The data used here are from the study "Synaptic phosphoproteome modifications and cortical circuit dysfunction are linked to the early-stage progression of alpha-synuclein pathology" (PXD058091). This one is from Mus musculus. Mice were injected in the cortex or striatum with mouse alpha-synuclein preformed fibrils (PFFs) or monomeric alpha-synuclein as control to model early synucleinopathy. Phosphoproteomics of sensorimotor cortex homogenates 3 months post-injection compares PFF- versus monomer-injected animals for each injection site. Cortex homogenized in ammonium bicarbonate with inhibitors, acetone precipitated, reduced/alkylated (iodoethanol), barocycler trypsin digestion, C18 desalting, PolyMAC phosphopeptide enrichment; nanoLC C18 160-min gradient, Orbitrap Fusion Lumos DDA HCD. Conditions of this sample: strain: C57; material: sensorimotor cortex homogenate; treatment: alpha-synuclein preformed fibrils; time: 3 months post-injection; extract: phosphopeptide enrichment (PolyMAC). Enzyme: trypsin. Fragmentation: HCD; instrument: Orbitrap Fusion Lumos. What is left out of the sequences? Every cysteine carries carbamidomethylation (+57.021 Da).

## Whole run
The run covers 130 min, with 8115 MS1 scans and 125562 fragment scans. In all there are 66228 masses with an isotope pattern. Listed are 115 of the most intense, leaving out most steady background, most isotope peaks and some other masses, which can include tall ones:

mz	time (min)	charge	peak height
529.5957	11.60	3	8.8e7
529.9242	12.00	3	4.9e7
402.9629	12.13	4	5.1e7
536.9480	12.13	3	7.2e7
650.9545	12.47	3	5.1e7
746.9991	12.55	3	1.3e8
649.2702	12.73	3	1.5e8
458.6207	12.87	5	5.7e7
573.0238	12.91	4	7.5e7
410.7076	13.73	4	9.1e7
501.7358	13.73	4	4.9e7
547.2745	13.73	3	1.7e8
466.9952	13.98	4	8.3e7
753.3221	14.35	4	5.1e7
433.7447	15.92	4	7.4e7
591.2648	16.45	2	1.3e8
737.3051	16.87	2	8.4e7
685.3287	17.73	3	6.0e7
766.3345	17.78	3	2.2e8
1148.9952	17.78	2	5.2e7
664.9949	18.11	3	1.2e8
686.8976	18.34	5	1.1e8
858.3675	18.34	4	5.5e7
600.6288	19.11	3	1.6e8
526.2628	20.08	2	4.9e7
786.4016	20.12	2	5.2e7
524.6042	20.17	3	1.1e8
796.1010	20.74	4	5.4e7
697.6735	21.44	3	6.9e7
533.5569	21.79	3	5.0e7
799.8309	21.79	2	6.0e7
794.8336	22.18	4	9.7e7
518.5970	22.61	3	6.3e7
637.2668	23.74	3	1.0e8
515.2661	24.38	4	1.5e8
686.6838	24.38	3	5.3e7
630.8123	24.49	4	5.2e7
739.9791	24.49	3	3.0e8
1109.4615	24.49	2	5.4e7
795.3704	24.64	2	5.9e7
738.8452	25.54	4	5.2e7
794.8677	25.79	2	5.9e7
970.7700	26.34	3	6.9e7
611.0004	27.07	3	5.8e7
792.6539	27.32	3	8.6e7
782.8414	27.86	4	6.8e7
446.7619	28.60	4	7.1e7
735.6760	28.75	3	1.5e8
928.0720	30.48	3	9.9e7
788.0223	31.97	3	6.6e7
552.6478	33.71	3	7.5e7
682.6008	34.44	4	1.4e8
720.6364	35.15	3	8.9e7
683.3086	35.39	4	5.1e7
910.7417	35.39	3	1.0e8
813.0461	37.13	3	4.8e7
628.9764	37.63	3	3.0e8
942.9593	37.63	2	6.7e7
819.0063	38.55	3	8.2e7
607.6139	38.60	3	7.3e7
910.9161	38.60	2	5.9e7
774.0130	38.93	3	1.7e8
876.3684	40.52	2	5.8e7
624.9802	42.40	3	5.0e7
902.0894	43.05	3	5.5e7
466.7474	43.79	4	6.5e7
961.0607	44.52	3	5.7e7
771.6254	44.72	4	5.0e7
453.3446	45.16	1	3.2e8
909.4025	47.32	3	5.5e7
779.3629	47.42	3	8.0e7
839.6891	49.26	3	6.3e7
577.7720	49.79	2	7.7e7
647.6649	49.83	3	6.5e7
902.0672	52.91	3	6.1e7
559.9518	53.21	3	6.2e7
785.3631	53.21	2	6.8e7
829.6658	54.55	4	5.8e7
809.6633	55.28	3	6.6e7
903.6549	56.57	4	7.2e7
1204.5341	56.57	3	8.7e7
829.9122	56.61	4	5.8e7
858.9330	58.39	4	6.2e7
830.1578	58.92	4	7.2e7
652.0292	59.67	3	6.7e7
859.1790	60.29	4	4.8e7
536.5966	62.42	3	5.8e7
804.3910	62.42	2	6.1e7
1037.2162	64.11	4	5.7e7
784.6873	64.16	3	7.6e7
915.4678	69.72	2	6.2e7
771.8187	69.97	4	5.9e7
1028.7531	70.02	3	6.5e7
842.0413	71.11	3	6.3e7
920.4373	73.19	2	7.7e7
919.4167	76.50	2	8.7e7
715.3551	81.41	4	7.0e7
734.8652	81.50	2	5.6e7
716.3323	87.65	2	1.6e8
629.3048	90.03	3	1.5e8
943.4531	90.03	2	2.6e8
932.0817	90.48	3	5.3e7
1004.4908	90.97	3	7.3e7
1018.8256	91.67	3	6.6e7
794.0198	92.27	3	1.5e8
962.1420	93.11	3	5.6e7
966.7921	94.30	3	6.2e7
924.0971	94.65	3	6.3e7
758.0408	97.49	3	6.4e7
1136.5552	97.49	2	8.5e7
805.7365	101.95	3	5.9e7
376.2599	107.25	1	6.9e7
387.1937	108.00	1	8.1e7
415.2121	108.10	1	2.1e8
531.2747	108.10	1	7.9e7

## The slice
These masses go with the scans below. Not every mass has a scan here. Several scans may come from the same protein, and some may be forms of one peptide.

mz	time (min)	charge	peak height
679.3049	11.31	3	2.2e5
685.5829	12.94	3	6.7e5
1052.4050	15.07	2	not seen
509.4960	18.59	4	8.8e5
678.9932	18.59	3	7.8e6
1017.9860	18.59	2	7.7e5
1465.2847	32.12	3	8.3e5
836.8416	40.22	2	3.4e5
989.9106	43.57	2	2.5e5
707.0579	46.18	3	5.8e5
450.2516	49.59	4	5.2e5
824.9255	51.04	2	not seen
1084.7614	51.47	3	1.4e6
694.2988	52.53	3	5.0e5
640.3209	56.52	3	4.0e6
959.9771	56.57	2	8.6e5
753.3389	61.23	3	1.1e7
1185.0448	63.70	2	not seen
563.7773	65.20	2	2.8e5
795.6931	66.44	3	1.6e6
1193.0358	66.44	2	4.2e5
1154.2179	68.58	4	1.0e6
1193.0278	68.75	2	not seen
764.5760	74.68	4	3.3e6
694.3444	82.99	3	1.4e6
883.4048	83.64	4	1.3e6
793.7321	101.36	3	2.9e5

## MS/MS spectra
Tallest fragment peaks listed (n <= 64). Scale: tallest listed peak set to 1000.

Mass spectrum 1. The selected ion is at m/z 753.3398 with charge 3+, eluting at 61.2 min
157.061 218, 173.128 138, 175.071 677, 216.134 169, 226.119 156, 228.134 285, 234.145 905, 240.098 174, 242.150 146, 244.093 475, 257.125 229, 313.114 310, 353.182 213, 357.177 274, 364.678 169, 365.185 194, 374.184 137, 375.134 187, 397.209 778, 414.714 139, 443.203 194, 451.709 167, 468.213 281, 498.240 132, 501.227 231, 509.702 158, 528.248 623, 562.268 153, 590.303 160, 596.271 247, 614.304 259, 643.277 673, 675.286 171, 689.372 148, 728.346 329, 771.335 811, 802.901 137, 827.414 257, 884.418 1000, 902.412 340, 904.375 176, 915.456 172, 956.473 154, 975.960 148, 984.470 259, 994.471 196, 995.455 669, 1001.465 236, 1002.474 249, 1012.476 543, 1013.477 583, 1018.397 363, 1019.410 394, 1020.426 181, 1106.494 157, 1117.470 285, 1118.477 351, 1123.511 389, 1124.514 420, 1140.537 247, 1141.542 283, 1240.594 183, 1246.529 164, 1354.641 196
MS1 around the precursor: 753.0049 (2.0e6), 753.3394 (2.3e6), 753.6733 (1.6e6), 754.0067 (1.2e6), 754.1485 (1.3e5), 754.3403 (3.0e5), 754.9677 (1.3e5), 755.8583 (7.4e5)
What it could be:
#1 GERDSGLQM[Oxidation]QQQHPMSAGER (confidence 0.60)
#2 something unlisted (confidence 0.40)
From: Uncharacterized protein (6530411M01Rik, Q8C5I9), if the peptide is right
Marked peaks: y7²⁺ = 374.18 | y10-NH3²⁺ = 562.27 | y8 = 884.42 | y9-H2O = 994.47 | y9-NH3 = 995.46 | y9 = 1012.48 | y9 iso1 = 1013.48 | y10-NH3 = 1123.51 | y10-NH3 iso1 = 1124.51 | y10 = 1140.54 | y10 iso1 = 1141.54

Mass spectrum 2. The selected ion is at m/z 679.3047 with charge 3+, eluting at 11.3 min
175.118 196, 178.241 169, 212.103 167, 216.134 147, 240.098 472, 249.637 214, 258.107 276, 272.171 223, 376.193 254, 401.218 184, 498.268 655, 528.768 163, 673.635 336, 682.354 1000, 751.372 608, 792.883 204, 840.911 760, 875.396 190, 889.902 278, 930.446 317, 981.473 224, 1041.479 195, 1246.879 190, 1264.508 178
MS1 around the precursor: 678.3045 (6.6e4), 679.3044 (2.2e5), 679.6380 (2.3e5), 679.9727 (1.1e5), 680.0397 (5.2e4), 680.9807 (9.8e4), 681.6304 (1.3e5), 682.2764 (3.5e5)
What it could be:
#1 EQPSKDTESGKS[Phospho]PSPPER (confidence 0.85)
#2 something unlisted (confidence 0.15)
From: Chromosome alignment-maintaining phosphoprotein 1 (Champ1, Q8K327)
Marked peaks: y1 = 175.12 | int. SK = 216.13 | b2-H2O = 240.10 | y4²⁺ = 249.64 | b2 = 258.11 | y7-H3PO4²⁺ = 376.19 | y3 = 401.22 | y4 = 498.27 | parent-NH3³⁺ = 673.64 | y6 = 682.35 | y7-H3PO4 = 751.37 | y16-H3PO4²⁺ = 840.91 | y16²⁺ = 889.90

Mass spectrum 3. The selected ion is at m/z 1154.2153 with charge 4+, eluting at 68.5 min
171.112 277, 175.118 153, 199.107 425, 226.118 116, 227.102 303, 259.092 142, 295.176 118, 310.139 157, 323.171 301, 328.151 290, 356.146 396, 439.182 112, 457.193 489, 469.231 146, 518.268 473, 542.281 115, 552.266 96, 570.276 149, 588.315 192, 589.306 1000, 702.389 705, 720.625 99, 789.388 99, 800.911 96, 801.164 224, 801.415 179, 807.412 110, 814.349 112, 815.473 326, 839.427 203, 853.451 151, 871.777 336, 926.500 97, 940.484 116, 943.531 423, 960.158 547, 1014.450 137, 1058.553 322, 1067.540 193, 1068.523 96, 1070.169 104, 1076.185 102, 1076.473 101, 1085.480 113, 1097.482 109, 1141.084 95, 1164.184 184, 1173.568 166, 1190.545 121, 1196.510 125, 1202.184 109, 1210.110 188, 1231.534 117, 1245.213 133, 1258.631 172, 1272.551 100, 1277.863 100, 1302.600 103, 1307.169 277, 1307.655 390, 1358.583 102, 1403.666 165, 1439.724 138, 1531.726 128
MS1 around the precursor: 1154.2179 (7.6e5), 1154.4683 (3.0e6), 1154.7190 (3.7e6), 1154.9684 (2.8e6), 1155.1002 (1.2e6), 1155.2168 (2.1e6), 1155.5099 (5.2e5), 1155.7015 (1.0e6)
What it could be:
#1 TPEELEDDS[Phospho]DFEQEDYDVRS[Phospho]RTS[Phospho]VQTEDDQLIAGQSAR (confidence 0.15)
#2 TPEELEDDS[Phospho]DFEQEDY[Phospho]DVRS[Phospho]RTSVQTEDDQLIAGQSAR (confidence 0.10)
#3 TPEELEDDS[Phospho]DFEQEDY[Phospho]DVRSRTS[Phospho]VQTEDDQLIAGQSAR (confidence 0.10)
#4 TPEELEDDS[Phospho]DFEQEDYDVRS[Phospho]RT[Phospho]SVQTEDDQLIAGQSAR (confidence 0.10)
#5 something unlisted (confidence 0.55)
Positional isomers that this scan does not fully resolve.
From: Catenin alpha-2 (Ctnna2, Q61301), if the peptide is right
Marked peaks (first sequence): a2 = 171.11 | y1 = 175.12 | b2 = 199.11 | int. PE = 227.10 | int. EE = 259.09 | b3-H2O = 310.14 | b3 = 328.15 | int. PEE = 356.15 | b4-H2O = 439.18 | b4 = 457.19 | int. PEEL = 469.23 | y5 = 518.27 | a5 = 542.28 | b5-H2O = 552.27 | b5 = 570.28 | y6 = 589.31 | y7 = 702.39 | b7 = 814.35 | y8 = 815.47 | y9-NH3 = 926.50 | y9 = 943.53 | y10 = 1058.55 | y13 = 1403.67 | y14 = 1531.73

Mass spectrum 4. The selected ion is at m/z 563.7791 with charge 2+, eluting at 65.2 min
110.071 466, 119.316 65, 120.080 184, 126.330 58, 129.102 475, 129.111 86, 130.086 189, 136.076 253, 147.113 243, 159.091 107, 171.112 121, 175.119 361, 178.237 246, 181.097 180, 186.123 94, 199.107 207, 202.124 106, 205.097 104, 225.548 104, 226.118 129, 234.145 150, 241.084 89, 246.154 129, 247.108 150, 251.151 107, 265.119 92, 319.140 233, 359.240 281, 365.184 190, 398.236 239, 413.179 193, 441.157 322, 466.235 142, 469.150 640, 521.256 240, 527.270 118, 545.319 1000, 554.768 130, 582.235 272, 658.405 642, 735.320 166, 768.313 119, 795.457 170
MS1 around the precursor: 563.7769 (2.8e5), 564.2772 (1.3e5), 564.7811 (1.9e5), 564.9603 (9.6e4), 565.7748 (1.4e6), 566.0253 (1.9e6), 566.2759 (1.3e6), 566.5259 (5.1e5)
What it could be:
#1 [Formyl]-MGDHLWIAR (confidence 0.85)
#2 something unlisted (confidence 0.15)
From: Glutamine synthetase (Glul, P15105)
Marked peaks: H immonium = 110.07 | W immonium = 159.09 | y1 = 175.12 | y2 = 246.15 | int. HL = 251.15 | y3 = 359.24 | y6²⁺ = 398.24 | a4 = 441.16 | b4 = 469.15 | y4 = 545.32 | parent-H2O²⁺ = 554.77 | b5 = 582.24 | y5 = 658.41 | b6 = 768.31 | y6 = 795.46

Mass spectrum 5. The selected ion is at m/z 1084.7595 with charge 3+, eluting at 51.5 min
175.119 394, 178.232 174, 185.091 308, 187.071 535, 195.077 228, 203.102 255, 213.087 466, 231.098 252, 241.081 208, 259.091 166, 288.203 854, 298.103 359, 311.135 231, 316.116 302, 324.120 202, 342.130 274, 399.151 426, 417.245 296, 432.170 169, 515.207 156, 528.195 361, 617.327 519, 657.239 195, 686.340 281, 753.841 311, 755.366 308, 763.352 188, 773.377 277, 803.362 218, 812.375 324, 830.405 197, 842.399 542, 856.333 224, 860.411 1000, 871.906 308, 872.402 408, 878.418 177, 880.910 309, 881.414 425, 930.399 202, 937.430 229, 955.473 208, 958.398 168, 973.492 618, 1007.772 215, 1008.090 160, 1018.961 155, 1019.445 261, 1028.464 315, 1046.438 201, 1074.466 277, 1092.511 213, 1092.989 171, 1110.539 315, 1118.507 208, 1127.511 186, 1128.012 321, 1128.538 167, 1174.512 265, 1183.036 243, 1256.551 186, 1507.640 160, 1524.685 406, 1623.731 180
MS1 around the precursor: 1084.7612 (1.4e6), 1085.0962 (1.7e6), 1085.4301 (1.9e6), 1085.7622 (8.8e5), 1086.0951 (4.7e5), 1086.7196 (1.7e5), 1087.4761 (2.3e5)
What it could be:
#1 ETEGEEQAQYMHVGS[Phospho]CQHLSSS[Phospho]AEELR (confidence 0.45)
#2 ETEGEEQAQY[Phospho]MHVGSCQHLSSS[Phospho]AEELR (confidence 0.30)
#3 ETEGEEQAQYMHVGS[Phospho]CQHLSS[Phospho]SAEELR (confidence 0.05)
#4 ETEGEEQAQY[Phospho]MHVGSCQHLSS[Phospho]SAEELR (confidence 0.05)
#5 something unlisted (confidence 0.15)
Positional isomers that this scan does not fully resolve.
From: Potassium voltage-gated channel subfamily A member 3 (Kcna3, P16390)
Marked peaks (first sequence): y1 = 175.12 | a2 = 203.10 | b2-H2O = 213.09 | b2 = 231.10 | y2 = 288.20 | int. EGE-H2O = 298.10 | int. EGE = 316.12 | b3-H2O = 342.13 | b4-H2O = 399.15 | y3 = 417.25 | int. YMH = 432.17 | b5-H2O = 528.20 | y5 = 617.33 | b6-H2O = 657.24 | y7-H3PO4 = 773.38 | b8-H2O = 856.33 | y8-H3PO4 = 860.41 | y9-H3PO4 = 973.49

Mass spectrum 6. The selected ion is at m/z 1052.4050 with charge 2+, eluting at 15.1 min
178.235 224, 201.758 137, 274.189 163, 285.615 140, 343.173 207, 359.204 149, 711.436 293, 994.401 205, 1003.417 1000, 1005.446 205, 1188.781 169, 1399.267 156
What it could be:
#1 RADS[Phospho]ESEEDEQESEEVR (confidence 0.30)
#2 RADSES[Phospho]EEDEQESEEVR (confidence 0.25)
#3 something unlisted (confidence 0.45)
Positional isomers that this scan does not fully resolve.
From: Splicing factor C9orf78 homolog (Q3TQI7), if the peptide is right
Marked peaks (first sequence): y2 = 274.19 | b3 = 343.17 | parent-H3PO4²⁺ = 1003.42 | y8 = 1005.45

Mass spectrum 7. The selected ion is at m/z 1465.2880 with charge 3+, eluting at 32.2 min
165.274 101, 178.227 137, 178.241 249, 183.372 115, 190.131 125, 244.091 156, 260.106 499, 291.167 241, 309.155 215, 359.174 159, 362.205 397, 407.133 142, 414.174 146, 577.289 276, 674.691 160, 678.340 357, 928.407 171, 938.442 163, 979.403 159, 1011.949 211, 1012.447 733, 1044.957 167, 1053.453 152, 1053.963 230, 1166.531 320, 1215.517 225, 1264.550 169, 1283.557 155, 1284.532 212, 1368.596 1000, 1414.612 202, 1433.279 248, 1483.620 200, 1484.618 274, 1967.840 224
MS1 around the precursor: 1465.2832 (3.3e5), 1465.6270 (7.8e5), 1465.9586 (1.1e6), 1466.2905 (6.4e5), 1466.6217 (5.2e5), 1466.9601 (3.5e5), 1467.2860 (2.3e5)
What it could be:
#1 MQVDQEEPHTEEQQQQPQT[Phospho]PAENKAESEEMETSQAGSK (confidence 0.80)
#2 MQVDQEEPHT[Phospho]EEQQQQPQTPAENKAESEEMETSQAGSK (confidence 0.10)
Positional isomers that this scan does not fully resolve.
From: Heat shock 70 kDa protein 4 (Hspa4, Q61316)
Marked peaks (first sequence): b2 = 260.11 | y3 = 291.17 | b3 = 359.17 | y4 = 362.21 | int. PQT[Phospho] = 407.13 | y6 = 577.29 | y7 = 678.34 | y19²⁺ = 1011.95 | y20-H3PO4²⁺ = 1053.45 | y20-H3PO4²⁺ iso1 = 1053.96 | y12 = 1283.56 | y14 = 1483.62 | y14 iso1 = 1484.62 | b34-H3PO4²⁺ = 1967.84

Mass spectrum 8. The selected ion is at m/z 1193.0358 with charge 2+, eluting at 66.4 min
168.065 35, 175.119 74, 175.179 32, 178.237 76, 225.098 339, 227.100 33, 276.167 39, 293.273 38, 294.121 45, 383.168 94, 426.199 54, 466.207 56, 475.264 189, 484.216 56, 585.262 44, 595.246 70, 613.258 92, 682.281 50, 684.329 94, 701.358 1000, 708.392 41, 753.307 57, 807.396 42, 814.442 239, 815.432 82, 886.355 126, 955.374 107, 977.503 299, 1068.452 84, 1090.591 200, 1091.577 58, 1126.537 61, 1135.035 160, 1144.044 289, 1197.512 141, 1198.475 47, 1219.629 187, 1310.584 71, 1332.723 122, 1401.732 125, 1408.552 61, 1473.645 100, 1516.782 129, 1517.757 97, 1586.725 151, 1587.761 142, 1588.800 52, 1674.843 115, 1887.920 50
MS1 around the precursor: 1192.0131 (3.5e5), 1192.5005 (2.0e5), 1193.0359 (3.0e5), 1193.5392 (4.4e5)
What it could be:
#1 HSSATESADS[Phospho]IEIYIPEAQTR (confidence 0.98)
From: Disks large-associated protein 3 (Dlgap3, Q6PFD5)
Marked peaks: y1 = 175.12 | b2 = 225.10 | y2 = 276.17 | b3-H2O = 294.12 | b4 = 383.17 | int. PEAQ = 426.20 | b5-H2O = 466.21 | y4 = 475.26 | b5 = 484.22 | a6 = 585.26 | b6-H2O = 595.25 | b6 = 613.26 | b7-H2O = 682.28 | y6-NH3 = 684.33 | y6 = 701.36 | y7 = 814.44 | b9 = 886.36 | b10-H3PO4 = 955.37 | y8 = 977.50 | b11-H3PO4 = 1068.45 | y9 = 1090.59 | parent-H3PO4²⁺ = 1144.04 | b12-H3PO4 = 1197.51 | y10 = 1219.63 | b13-H3PO4 = 1310.58 | y11 = 1332.72 | y12-H3PO4 = 1401.73 | b13 = 1408.55 | b14-H3PO4 = 1473.65 | b15-H3PO4 = 1586.73 | y15-H3PO4 = 1674.84

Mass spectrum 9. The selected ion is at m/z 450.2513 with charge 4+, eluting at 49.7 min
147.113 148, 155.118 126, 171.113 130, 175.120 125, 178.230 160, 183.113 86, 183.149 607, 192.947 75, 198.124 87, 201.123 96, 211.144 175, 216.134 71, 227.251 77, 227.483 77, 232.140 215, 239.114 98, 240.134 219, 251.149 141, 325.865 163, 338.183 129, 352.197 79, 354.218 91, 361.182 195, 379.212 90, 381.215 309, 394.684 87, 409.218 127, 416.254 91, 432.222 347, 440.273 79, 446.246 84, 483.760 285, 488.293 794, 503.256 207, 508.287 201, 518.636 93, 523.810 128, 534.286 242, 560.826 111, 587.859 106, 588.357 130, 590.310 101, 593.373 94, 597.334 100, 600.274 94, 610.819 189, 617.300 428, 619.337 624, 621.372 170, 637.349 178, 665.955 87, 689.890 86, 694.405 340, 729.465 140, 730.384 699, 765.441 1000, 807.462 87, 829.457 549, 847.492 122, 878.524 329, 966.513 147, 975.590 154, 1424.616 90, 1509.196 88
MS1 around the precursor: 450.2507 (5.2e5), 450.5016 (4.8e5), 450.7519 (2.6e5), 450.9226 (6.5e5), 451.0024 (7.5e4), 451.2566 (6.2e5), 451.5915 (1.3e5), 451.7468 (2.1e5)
What it could be:
#1 KSS[Phospho]IQKAPIAFRPFK (confidence 0.85)
#2 KS[Phospho]SIQKAPIAFRPFK (confidence 0.10)
Positional isomers that this scan does not fully resolve.
From: Adenylate cyclase type 9 (Adcy9, P51830)
Marked peaks (first sequence): y1 = 147.11 | b2-H2O = 198.12 | b2 = 216.13 | y5³⁺ = 232.14 | y8³⁺ = 325.87 | y8²⁺ = 488.29 | y9²⁺ = 523.81 | y10²⁺ = 587.86 | y10²⁺ iso1 = 588.36 | y5 = 694.41 | y6 = 765.44 | y7 = 878.52
Looks chimeric with: LGITHVLNAAEGR/3 at m/z 450.92, with b2 = 171.11 | y1 = 175.12 | y3 = 361.18 | y4 = 432.22 | y5 = 503.26 | y6 = 617.30 | b6 = 621.37 | y7 = 730.38 | y8 = 829.46 | y9 = 966.51

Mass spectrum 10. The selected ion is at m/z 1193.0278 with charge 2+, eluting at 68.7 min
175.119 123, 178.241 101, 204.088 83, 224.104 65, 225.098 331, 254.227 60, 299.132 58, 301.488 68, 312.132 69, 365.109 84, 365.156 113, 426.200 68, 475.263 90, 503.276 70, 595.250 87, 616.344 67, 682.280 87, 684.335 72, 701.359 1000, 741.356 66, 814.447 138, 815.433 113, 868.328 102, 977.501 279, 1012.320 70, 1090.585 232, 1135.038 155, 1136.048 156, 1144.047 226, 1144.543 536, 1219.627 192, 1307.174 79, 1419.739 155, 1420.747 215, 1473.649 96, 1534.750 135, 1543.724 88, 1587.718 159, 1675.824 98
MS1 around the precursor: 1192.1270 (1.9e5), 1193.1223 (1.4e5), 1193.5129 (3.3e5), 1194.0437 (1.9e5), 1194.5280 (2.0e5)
What it could be:
#1 HSSATES[Phospho]ADSIEIYIPEAQTR (confidence 0.50)
#2 HSSAT[Phospho]ESADSIEIYIPEAQTR (confidence 0.25)
#3 HSS[Phospho]ATESADSIEIYIPEAQTR (confidence 0.15)
Positional isomers that this scan does not fully resolve.
From: Disks large-associated protein 3 (Dlgap3, Q6PFD5)
Marked peaks (first sequence): y1 = 175.12 | b2 = 225.10 | b3 = 312.13 | b4-H2O = 365.16 | int. PEAQ = 426.20 | y4 = 475.26 | b6-H2O = 595.25 | b7-H3PO4 = 682.28 | y6-NH3 = 684.34 | y6 = 701.36 | y7 = 814.45 | b9-H3PO4 = 868.33 | y8 = 977.50 | y9 = 1090.59 | parent-H3PO4²⁺ = 1144.05 | parent-H3PO4²⁺ iso1 = 1144.54 | y10 = 1219.63 | y12 = 1419.74 | y12 iso1 = 1420.75 | b14-H3PO4 = 1473.65 | y13 = 1534.75

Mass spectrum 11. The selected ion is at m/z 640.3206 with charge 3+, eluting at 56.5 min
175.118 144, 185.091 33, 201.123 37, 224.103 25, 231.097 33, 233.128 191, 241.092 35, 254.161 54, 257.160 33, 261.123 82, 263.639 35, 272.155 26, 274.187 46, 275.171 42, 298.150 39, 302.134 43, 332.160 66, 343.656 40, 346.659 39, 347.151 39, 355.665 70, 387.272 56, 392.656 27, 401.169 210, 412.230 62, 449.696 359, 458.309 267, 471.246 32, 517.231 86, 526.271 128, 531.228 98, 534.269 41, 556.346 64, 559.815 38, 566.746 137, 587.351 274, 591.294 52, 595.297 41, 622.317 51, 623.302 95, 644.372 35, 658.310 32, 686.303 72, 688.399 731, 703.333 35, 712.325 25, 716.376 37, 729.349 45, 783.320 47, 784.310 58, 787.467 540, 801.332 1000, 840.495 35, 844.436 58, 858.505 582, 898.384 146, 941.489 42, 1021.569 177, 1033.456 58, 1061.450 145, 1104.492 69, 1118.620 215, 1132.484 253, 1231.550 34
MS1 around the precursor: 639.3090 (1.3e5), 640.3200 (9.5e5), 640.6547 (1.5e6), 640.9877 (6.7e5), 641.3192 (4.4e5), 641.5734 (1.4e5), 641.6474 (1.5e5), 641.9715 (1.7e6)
What it could be:
#1 RPSANCDPYAVTEAIVR (confidence 0.99)
From: Glutamine synthetase (Glul, P15105)
Marked peaks: y1 = 175.12 | int. PS = 185.09 | int. VT = 201.12 | int. TE = 231.10 | int. PY-CO = 233.13 | b2 = 254.16 | y2-NH3 = 257.16 | int. PY = 261.12 | b5²⁺ = 263.64 | y2 = 274.19 | int. TEA = 302.13 | int. PYA = 332.16 | b6²⁺ = 343.66 | y3 = 387.27 | b7-NH3²⁺ = 392.66 | b7²⁺ = 401.17 | b4 = 412.23 | b8²⁺ = 449.70 | y4 = 458.31 | b5 = 526.27 | b9²⁺ = 531.23 | y10²⁺ = 559.82 | b10²⁺ = 566.75 | y5 = 587.35 | a6 = 658.31 | b6 = 686.30 | y6 = 688.40 | b7-H2O = 783.32 | b7-NH3 = 784.31 | y7 = 787.47 | b7 = 801.33 | y8-H2O = 840.50 | y8 = 858.51 | b8 = 898.38 | y9 = 1021.57 | a9 = 1033.46 | b9 = 1061.45 | a10 = 1104.49 | y10 = 1118.62 | b10 = 1132.48 | b11 = 1231.55

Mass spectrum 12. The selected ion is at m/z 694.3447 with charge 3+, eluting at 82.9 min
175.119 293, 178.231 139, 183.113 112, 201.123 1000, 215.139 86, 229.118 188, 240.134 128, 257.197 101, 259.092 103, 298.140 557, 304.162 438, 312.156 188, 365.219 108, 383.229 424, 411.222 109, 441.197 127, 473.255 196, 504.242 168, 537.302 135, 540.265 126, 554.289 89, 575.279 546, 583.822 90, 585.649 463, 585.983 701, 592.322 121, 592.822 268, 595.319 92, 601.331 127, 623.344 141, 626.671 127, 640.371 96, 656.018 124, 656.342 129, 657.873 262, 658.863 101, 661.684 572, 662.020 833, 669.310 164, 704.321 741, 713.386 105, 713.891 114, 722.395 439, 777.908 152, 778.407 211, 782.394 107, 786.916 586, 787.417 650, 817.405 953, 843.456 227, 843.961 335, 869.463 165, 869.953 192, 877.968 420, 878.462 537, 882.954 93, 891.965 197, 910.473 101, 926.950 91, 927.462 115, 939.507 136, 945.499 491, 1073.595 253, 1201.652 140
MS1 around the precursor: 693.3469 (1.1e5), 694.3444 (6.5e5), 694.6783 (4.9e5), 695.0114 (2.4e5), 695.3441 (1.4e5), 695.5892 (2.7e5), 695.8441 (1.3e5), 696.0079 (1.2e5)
What it could be:
#1 DLS[Phospho]LEEIQKKLEAAEER (confidence 0.99)
From: Stathmin (Stmn1, P54227) (or a close relative)
Marked peaks: y1 = 175.12 | a2 = 201.12 | b2 = 229.12 | int. KK = 257.20 | int. EE = 259.09 | b3-H3PO4 = 298.14 | y2 = 304.16 | b4-H3PO4 = 411.22 | y8²⁺ = 473.26 | y4 = 504.24 | y9²⁺ = 537.30 | b5-H3PO4 = 540.27 | y5 = 575.28 | b10-H3PO4²⁺ = 583.82 | y10-H2O²⁺ = 592.32 | y10-NH3²⁺ = 592.82 | y10²⁺ = 601.33 | b11-H3PO4²⁺ = 640.37 | y11²⁺ = 657.87 | parent-H3PO4³⁺ = 661.68 | parent-H3PO4³⁺ iso1 = 662.02 | b6-H3PO4 = 669.31 | y6 = 704.32 | y12-H2O²⁺ = 713.39 | y12-H2O²⁺ iso1 = 713.89 | y12²⁺ = 722.40 | y13-H2O²⁺ = 777.91 | y13-NH3²⁺ = 778.41 | b7-H3PO4 = 782.39 | y13²⁺ = 786.92 | y13²⁺ iso1 = 787.42 | y7 = 817.41 | y14²⁺ = 843.46 | y14²⁺ iso1 = 843.96 | y15-H3PO4²⁺ = 877.97 | y15²⁺ = 926.95 | y8 = 945.50 | y9 = 1073.60 | y10 = 1201.65

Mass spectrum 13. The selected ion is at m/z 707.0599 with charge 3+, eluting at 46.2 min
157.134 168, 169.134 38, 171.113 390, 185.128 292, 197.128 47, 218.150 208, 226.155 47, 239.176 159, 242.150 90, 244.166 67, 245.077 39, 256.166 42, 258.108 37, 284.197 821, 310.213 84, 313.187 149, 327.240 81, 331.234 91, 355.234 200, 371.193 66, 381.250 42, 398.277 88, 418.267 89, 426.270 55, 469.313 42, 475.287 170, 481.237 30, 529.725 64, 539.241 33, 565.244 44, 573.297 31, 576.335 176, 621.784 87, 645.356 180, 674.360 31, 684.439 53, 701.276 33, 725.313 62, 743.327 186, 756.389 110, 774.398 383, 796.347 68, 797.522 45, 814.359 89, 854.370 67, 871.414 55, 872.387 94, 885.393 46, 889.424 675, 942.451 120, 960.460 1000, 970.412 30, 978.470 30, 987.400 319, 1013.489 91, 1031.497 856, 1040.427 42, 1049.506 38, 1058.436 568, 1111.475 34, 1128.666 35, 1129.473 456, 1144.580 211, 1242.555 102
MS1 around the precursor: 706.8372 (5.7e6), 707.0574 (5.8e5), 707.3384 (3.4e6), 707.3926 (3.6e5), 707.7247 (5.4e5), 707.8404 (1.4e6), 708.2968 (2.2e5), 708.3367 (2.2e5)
What it could be:
#1 IKELTSICS[Phospho]PIISKPKPK (confidence 0.55)
#2 something unlisted (confidence 0.45)
From: Heat shock 70 kDa protein 4 (Hspa4, Q61316), if the peptide is right
Marked peaks: y2-H2O = 226.16 | y2 = 244.17 | y3-NH3 = 355.23 | y4 = 469.31 | y6 = 684.44 | y7 = 797.52

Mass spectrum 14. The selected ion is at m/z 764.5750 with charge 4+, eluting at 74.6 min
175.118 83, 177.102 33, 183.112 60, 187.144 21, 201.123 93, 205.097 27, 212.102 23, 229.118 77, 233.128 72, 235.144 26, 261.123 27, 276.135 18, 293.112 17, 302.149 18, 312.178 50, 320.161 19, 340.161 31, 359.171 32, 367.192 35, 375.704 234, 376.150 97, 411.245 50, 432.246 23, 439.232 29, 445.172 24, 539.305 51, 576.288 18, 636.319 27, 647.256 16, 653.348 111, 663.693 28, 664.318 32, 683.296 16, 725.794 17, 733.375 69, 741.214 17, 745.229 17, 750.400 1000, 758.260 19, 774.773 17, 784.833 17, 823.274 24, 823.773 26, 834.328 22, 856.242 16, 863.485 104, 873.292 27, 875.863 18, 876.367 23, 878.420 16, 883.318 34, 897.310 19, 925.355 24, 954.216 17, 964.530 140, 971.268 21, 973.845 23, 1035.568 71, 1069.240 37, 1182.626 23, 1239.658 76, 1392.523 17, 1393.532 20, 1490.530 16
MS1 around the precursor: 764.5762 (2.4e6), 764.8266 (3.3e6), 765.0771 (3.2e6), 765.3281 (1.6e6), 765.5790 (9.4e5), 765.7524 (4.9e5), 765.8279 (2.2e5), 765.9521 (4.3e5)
What it could be:
#1 LDPYDS[Phospho]S[Phospho]EDDKEYVGFATLPNQVHR (confidence 0.30)
#2 LDPY[Phospho]DSS[Phospho]EDDKEYVGFATLPNQVHR (confidence 0.15)
#3 LDPY[Phospho]DS[Phospho]SEDDKEYVGFATLPNQVHR (confidence 0.15)
#4 LDPYDS[Phospho]SEDDKEY[Phospho]VGFATLPNQVHR (confidence 0.15)
#5 something unlisted (confidence 0.25)
Positional isomers that this scan does not fully resolve.
From: Septin-4 (Septin4, P28661), if the peptide is right
Marked peaks (first sequence): y1 = 175.12 | int. GF-CO = 177.10 | a2 = 201.12 | int. GF = 205.10 | int. PN = 212.10 | b2 = 229.12 | int. PY-CO = 233.13 | int. PY = 261.12 | int. GFA = 276.14 | int. EY = 293.11 | y2 = 312.18 | int. YVG = 320.16 | int. PNQ = 340.16 | y6-NH3²⁺ = 367.19 | y6²⁺ = 375.70 | int. DPY = 376.15 | y3 = 411.25 | y7²⁺ = 432.25 | int. PNQV = 439.23 | y4 = 539.31 | int. PNQVH = 576.29 | y5-NH3 = 636.32 | y5 = 653.35 | y6-NH3 = 733.38 | y6 = 750.40 | y7 = 863.49 | y8 = 964.53 | y9 = 1035.57 | y11 = 1239.66

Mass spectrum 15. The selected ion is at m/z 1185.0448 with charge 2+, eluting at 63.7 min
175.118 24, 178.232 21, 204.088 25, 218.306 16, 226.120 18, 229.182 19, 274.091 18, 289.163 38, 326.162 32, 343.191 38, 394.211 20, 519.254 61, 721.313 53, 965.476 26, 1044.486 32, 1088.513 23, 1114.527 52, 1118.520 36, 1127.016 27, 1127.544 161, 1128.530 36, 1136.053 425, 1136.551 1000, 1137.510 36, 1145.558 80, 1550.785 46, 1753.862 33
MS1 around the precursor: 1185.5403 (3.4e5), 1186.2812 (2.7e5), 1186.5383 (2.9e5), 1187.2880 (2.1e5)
What it could be:
#1 WRPS[Phospho]IGVQVETISDSDTENR (confidence 0.80)
#2 WRPSIGVQVETIS[Phospho]DSDTENR (confidence 0.05)
#3 something unlisted (confidence 0.15)
Positional isomers that this scan does not fully resolve.
From: Disks large-associated protein 3 (Dlgap3, Q6PFD5)
Marked peaks (first sequence): y1 = 175.12 | y2 = 289.16 | b2-NH3 = 326.16 | b2 = 343.19 | y4 = 519.25 | y6 = 721.31 | parent-H3PO4²⁺ = 1136.05 | parent-H3PO4²⁺ iso1 = 1136.55 | y10 = 1137.51 | b14-H3PO4 = 1550.79

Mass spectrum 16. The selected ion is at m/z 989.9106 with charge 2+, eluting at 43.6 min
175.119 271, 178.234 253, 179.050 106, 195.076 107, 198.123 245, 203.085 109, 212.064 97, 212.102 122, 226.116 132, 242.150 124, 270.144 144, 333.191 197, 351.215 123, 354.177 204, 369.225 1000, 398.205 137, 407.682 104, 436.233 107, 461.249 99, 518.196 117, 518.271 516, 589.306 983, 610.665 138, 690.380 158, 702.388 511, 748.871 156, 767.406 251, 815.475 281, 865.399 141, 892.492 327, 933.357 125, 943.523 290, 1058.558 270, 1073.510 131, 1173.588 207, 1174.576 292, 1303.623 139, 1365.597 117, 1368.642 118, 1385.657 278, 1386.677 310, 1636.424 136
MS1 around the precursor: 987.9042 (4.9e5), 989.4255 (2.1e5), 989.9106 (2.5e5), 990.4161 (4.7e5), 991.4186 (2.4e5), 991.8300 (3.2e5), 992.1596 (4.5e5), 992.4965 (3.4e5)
What it could be:
#1 TS[Phospho]VQT[Phospho]EDDQLIAGQSAR (confidence 0.70)
#2 T[Phospho]SVQT[Phospho]EDDQLIAGQSAR (confidence 0.25)
Positional isomers that this scan does not fully resolve.
From: Catenin alpha-2 (Ctnna2, Q61301) (or a close relative)
Marked peaks (first sequence): y1 = 175.12 | int. QL = 242.15 | b3-H3PO4 = 270.14 | y3 = 333.19 | b4-H3PO4 = 398.21 | y4 = 461.25 | y5 = 518.27 | y6 = 589.31 | y7 = 702.39 | y8 = 815.48 | y9 = 943.52 | y10 = 1058.56 | y11 = 1173.59 | y13-H3PO4 = 1385.66

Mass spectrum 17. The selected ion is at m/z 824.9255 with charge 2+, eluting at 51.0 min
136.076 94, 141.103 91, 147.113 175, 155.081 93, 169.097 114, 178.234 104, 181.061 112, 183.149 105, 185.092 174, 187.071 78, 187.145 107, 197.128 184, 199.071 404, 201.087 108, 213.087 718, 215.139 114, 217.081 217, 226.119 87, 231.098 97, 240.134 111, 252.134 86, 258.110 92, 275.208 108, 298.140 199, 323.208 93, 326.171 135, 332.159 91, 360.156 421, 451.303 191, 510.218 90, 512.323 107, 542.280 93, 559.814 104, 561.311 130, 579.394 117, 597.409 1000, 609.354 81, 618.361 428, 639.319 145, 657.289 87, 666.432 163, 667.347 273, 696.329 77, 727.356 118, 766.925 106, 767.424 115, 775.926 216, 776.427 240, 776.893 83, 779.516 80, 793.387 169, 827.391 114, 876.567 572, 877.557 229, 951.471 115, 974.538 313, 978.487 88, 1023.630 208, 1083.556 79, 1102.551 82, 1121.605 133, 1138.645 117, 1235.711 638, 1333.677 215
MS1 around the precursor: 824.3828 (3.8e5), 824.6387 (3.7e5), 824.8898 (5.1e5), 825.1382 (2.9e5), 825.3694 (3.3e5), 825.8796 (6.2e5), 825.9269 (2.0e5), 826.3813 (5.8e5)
What it could be:
#1 ESVPDFPLS[Phospho]PPKKK (confidence 0.99)
From: Stathmin (Stmn1, P54227)
Marked peaks: y1 = 147.11 | int. PD-CO = 185.09 | int. VP = 197.13 | b2-H2O = 199.07 | int. PD = 213.09 | b2 = 217.08 | y2 = 275.21 | b3-H2O = 298.14 | int. PPK = 323.21 | int. PDF = 360.16 | int. PPKK = 451.30 | b5-H2O = 510.22 | y9-H3PO4²⁺ = 512.32 | y9²⁺ = 561.31 | y5 = 597.41 | y11-H3PO4²⁺ = 618.36 | b6-H2O = 657.29 | y6-H3PO4 = 666.43 | y11²⁺ = 667.35 | parent-H3PO4²⁺ = 775.93 | parent-H3PO4²⁺ iso1 = 776.43 | y7-H3PO4 = 779.52 | y8-H3PO4 = 876.57 | y8 = 974.54 | y9-H3PO4 = 1023.63 | y9 = 1121.61 | y10-H3PO4 = 1138.65 | y11-H3PO4 = 1235.71 | y11 = 1333.68

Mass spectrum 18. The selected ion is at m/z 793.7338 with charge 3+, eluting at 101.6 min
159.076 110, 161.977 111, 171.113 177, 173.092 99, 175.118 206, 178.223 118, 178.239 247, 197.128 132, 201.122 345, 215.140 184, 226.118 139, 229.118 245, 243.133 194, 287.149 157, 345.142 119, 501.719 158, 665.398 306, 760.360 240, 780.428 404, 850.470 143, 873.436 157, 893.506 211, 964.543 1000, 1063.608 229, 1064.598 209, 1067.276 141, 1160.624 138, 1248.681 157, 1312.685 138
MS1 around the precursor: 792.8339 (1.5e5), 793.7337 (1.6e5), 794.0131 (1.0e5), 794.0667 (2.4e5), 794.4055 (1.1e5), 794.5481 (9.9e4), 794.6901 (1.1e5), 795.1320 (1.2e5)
What it could be:
#1 QWPS[Phospho]PGALDVNAVALDTLLYR (confidence 0.90)
From: RUN domain-containing protein 3B (Rundc3b, D3YUQ5)
Marked peaks: int. AV = 171.11 | y1 = 175.12 | int. TL-H2O = 197.13 | int. LD-CO = 201.12 | int. TL = 215.14 | int. PGA = 226.12 | int. LD = 229.12 | a2 = 287.15 | y5 = 665.40 | y6 = 780.43 | y7 = 893.51 | y8 = 964.54 | y9 = 1063.61 | y11 = 1248.68

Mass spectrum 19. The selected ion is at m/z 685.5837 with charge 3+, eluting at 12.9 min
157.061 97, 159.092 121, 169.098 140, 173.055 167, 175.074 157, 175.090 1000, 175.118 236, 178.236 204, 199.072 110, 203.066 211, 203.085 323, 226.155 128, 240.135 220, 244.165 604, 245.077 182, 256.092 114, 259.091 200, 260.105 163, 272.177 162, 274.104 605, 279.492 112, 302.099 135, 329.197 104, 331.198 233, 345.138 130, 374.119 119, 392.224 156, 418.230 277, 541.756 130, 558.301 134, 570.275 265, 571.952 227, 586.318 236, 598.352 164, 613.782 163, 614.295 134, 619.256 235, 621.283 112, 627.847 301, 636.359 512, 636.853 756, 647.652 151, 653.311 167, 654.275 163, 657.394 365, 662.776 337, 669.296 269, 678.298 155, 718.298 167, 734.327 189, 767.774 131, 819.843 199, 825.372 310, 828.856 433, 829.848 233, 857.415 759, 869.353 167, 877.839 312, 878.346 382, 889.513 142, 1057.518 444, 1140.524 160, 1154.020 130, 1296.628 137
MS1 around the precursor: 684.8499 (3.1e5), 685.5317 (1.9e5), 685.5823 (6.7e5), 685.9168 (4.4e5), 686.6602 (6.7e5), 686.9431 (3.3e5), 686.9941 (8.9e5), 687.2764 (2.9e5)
What it could be:
#1 AMGDEESGDS[Phospho]DGS[Phospho]PKTSPK (confidence 0.80)
#2 AMGDEES[Phospho]GDSDGS[Phospho]PKTSPK (confidence 0.05)
Positional isomers that this scan does not fully resolve.
From: Disks large-associated protein 3 (Dlgap3, Q6PFD5)
Marked peaks (first sequence): a2 = 175.09 | b2 = 203.09 | y2-H2O = 226.16 | y2 = 244.17 | int. ESG-H2O = 256.09 | b3 = 260.11 | int. ESG = 274.10 | int. GDE = 302.10 | y6²⁺ = 329.20 | y3 = 331.20 | int. DEE = 374.12 | y8-H3PO4²⁺ = 392.22 | y12-H3PO4²⁺ = 619.26 | y6 = 657.39 | y13-H3PO4²⁺ = 662.78 | y14-NH3²⁺ = 767.77 | y17-H3PO4²⁺ = 877.84 | y17-H3PO4²⁺ iso1 = 878.35

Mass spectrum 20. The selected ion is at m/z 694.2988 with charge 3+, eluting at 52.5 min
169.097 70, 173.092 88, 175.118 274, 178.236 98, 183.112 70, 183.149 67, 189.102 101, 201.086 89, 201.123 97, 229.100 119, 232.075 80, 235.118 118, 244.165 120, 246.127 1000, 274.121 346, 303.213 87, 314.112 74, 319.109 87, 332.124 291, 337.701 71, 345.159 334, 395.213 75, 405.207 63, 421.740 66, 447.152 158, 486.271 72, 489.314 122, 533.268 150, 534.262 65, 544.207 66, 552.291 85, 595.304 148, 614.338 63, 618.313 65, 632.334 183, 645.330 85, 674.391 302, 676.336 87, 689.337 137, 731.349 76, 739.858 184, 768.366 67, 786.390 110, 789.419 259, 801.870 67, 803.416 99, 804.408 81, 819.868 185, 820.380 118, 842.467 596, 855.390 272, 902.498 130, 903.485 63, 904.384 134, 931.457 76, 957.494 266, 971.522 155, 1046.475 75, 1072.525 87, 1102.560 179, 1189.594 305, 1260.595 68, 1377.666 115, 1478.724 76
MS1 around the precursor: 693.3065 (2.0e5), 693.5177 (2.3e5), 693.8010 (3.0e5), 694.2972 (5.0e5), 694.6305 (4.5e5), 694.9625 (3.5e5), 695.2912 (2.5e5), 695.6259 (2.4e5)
What it could be:
#1 CLACTGMSMS[Phospho]LDGQSVKR (confidence 0.99)
From: Disks large-associated protein 3 (Dlgap3, Q6PFD5)
Marked peaks: y1 = 175.12 | int. AC = 232.08 | a2 = 246.13 | b2 = 274.12 | y2 = 303.21 | int. CTG = 319.11 | y6²⁺ = 337.70 | b3 = 345.16 | y7²⁺ = 395.21 | y4 = 489.31 | y11-H3PO4²⁺ = 595.30 | y6 = 674.39 | y13-H3PO4²⁺ = 689.34 | y14-H3PO4²⁺ = 739.86 | y7 = 789.42 | y15-H3PO4²⁺ = 819.87 | y16-H3PO4²⁺ = 855.39 | y8 = 902.50 | y16²⁺ = 904.38 | y9-H3PO4 = 971.52 | y10-H3PO4 = 1102.56 | y11-H3PO4 = 1189.59 | y13-H3PO4 = 1377.67

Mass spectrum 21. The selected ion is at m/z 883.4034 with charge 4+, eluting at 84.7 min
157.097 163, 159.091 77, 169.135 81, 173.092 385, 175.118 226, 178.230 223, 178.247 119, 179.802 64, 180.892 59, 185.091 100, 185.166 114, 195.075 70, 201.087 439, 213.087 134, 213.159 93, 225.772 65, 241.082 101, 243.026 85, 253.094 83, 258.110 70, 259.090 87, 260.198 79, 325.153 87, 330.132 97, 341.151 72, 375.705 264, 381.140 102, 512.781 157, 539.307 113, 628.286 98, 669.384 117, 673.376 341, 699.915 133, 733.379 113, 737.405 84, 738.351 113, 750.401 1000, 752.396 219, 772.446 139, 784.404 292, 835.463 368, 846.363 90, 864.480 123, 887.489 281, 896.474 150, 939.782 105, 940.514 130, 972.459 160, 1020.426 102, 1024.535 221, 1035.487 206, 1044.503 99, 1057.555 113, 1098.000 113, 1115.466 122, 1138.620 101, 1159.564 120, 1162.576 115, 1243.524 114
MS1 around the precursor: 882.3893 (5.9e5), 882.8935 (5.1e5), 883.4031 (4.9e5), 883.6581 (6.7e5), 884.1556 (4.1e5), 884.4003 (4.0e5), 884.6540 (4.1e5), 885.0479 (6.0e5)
What it could be:
#1 SPWGKLDPYDSSEDDKEYVGFAT[Phospho]LPNQVHR (confidence 0.50)
#2 SPWGKLDPYDSSEDDKEY[Phospho]VGFATLPNQVHR (confidence 0.15)
#3 SPWGKLDPYDSS[Phospho]EDDKEYVGFATLPNQVHR (confidence 0.10)
#4 SPWGKLDPYDS[Phospho]SEDDKEYVGFATLPNQVHR (confidence 0.10)
#5 something unlisted (confidence 0.15)
Positional isomers that this scan does not fully resolve.
From: Septin-4 (Septin4, P28661)
Marked peaks (first sequence): a2 = 157.10 | W immonium = 159.09 | y1 = 175.12 | b2 = 185.09 | y6²⁺ = 375.71 | y4 = 539.31 | b6 = 669.38 | y6-NH3 = 733.38 | y6 = 750.40 | b7 = 784.40 | b9 = 1044.50 | b10 = 1159.56

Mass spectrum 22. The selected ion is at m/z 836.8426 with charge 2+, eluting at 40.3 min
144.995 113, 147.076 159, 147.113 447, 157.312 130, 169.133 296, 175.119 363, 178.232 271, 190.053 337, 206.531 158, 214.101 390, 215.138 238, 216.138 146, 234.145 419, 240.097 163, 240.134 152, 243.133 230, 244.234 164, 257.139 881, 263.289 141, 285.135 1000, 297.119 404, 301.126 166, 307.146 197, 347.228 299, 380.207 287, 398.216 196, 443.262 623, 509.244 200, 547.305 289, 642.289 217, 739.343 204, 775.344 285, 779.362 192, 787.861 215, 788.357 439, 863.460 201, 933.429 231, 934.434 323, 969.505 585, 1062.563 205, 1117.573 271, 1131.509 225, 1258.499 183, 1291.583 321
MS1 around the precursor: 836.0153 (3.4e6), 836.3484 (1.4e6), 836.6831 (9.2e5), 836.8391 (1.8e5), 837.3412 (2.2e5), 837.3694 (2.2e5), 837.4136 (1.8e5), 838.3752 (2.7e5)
What it could be:
#1 HFLEDSS[Phospho]DDAELSK (confidence 0.50)
#2 HFLEDS[Phospho]SDDAELSK (confidence 0.50)
Positional isomers that this scan does not fully resolve.
From: Septin-4 (Septin4, P28661)
Marked peaks (first sequence): y1 = 147.11 | y2 = 234.15 | a2 = 257.14 | b2 = 285.14 | y3 = 347.23 | b3-H2O = 380.21 | b3 = 398.22 | y5 = 547.31 | b5 = 642.29

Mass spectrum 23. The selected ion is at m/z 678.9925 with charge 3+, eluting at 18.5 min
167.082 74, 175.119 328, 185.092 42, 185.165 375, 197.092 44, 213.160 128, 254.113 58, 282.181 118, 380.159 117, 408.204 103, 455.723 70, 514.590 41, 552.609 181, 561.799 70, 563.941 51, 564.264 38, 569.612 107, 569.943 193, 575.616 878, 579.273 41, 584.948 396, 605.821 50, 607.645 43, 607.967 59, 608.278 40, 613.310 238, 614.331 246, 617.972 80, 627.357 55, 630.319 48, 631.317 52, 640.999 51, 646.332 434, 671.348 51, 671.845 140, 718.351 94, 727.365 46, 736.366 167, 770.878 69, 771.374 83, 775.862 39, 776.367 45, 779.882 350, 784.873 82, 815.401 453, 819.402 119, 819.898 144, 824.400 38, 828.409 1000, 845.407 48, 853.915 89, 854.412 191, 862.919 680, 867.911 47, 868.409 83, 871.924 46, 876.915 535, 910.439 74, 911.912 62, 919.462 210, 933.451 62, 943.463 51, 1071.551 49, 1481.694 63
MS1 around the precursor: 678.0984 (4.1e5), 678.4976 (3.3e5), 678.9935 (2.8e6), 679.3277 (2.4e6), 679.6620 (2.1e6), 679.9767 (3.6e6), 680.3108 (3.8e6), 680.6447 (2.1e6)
What it could be:
#1 VIS[Phospho]PSEDRKQPSNNLDR (confidence 0.99)
From: Protein kinase C (Prkca, Q4VA93)
Marked peaks: int. PS-H2O = 167.08 | y1 = 175.12 | int. PS = 185.09 | a2 = 185.17 | b2 = 213.16 | b3-H3PO4 = 282.18 | b3 = 380.16 | y7²⁺ = 408.20 | y14³⁺ = 552.61 | b10-H3PO4²⁺ = 561.80 | y10-NH3²⁺ = 605.82 | y15³⁺ = 608.28 | y5-H2O = 613.31 | y10²⁺ = 614.33 | y5 = 631.32 | parent-H3PO4³⁺ = 646.33 | y11²⁺ = 671.85 | y6 = 718.35 | y12-H2O²⁺ = 727.37 | y12²⁺ = 736.37 | y13-H2O²⁺ = 770.88 | y13-NH3²⁺ = 771.37 | y13²⁺ = 779.88 | y7 = 815.40 | y14-H2O²⁺ = 819.40 | y14-NH3²⁺ = 819.90 | y14²⁺ = 828.41 | y15-H3PO4²⁺ = 862.92 | y15²⁺ = 911.91 | y16-H3PO4²⁺ = 919.46 | y8 = 943.46 | y9 = 1071.55

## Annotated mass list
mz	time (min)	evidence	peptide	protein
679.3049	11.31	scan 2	EQPSKDTESGKS[Phospho]PSPPER	Champ1
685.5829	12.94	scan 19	AMGDEESGDS[Phospho]DGS[Phospho]PKTSPK (site uncertain)	Dlgap3
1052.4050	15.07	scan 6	RADS[Phospho]ESEEDEQESEEVR (only a guess)	Splicing factor C9orf78 homolog (Q3TQI7), if the peptide is right
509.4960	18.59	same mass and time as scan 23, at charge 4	VIS[Phospho]PSEDRKQPSNNLDR	Prkca
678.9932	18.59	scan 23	VIS[Phospho]PSEDRKQPSNNLDR	Prkca
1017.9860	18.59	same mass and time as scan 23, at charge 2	VIS[Phospho]PSEDRKQPSNNLDR	Prkca
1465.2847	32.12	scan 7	MQVDQEEPHTEEQQQQPQT[Phospho]PAENKAESEEMETSQAGSK (site uncertain)	Hspa4
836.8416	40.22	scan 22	HFLEDSS[Phospho]DDAELSK (site uncertain)	Septin4
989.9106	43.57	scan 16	TS[Phospho]VQT[Phospho]EDDQLIAGQSAR (site uncertain)	Ctnna2 (or a close relative)
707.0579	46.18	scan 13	IKELTSICS[Phospho]PIISKPKPK (uncertain)	Hspa4, if the peptide is right
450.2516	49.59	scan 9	KSS[Phospho]IQKAPIAFRPFK (site uncertain)	Adcy9
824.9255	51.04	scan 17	ESVPDFPLS[Phospho]PPKKK	Stmn1
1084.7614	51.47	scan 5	ETEGEEQAQYMHVGS[Phospho]CQHLSSS[Phospho]AEELR (site uncertain)	Kcna3
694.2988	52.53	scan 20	CLACTGMSMS[Phospho]LDGQSVKR	Dlgap3
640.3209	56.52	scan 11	RPSANCDPYAVTEAIVR	Glul
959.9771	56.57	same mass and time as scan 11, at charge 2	RPSANCDPYAVTEAIVR	Glul
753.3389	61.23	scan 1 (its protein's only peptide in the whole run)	GERDSGLQM[Oxidation]QQQHPMSAGER (uncertain)	Uncharacterized protein (Q8C5I9), if the peptide is right (rests on one peptide)
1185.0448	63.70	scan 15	WRPS[Phospho]IGVQVETISDSDTENR (site uncertain)	Dlgap3
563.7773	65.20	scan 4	[Formyl]-MGDHLWIAR	Glul
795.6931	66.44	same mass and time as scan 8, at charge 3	HSSATESADS[Phospho]IEIYIPEAQTR	Dlgap3
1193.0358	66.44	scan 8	HSSATESADS[Phospho]IEIYIPEAQTR	Dlgap3
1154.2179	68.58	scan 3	TPEELEDDS[Phospho]DFEQEDYDVRS[Phospho]RTS[Phospho]VQTEDDQLIAGQSAR (only a guess)	Ctnna2, if the peptide is right
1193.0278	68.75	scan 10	HSSATES[Phospho]ADSIEIYIPEAQTR (site uncertain)	Dlgap3
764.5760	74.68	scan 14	LDPYDS[Phospho]S[Phospho]EDDKEYVGFATLPNQVHR (only a guess)	Septin4, if the peptide is right
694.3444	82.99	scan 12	DLS[Phospho]LEEIQKKLEAAEER	Stmn1 (or a close relative)
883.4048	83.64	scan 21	SPWGKLDPYDSSEDDKEYVGFAT[Phospho]LPNQVHR (site uncertain)	Septin4
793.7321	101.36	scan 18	QWPS[Phospho]PGALDVNAVALDTLLYR	Rundc3b

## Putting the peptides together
- Scans 4 and 11: 2 peptides of Glutamine synthetase (Glul, P15105). These scans cover residues 214-222 and 341-357 of its 373 residues.
- Scans 8, 10, 15, 19 and 20: 4 peptides of Disks large-associated protein 3 (Dlgap3, Q6PFD5). These scans cover residues 310-327, 398-416, 629-648 and 956-976 of its 977 residues.
- Scans 12 and 17: 2 peptides of Stathmin (Stmn1, P54227). These scans cover residues 30-60 of its 149 residues. 1 of the peptides could also come from a close relative.
- Scans 21 and 22: 2 peptides of Septin-4 (Septin4, P28661). These scans cover residues 23-36 and 107-136 of its 478 residues. Scan 14 may belong here too.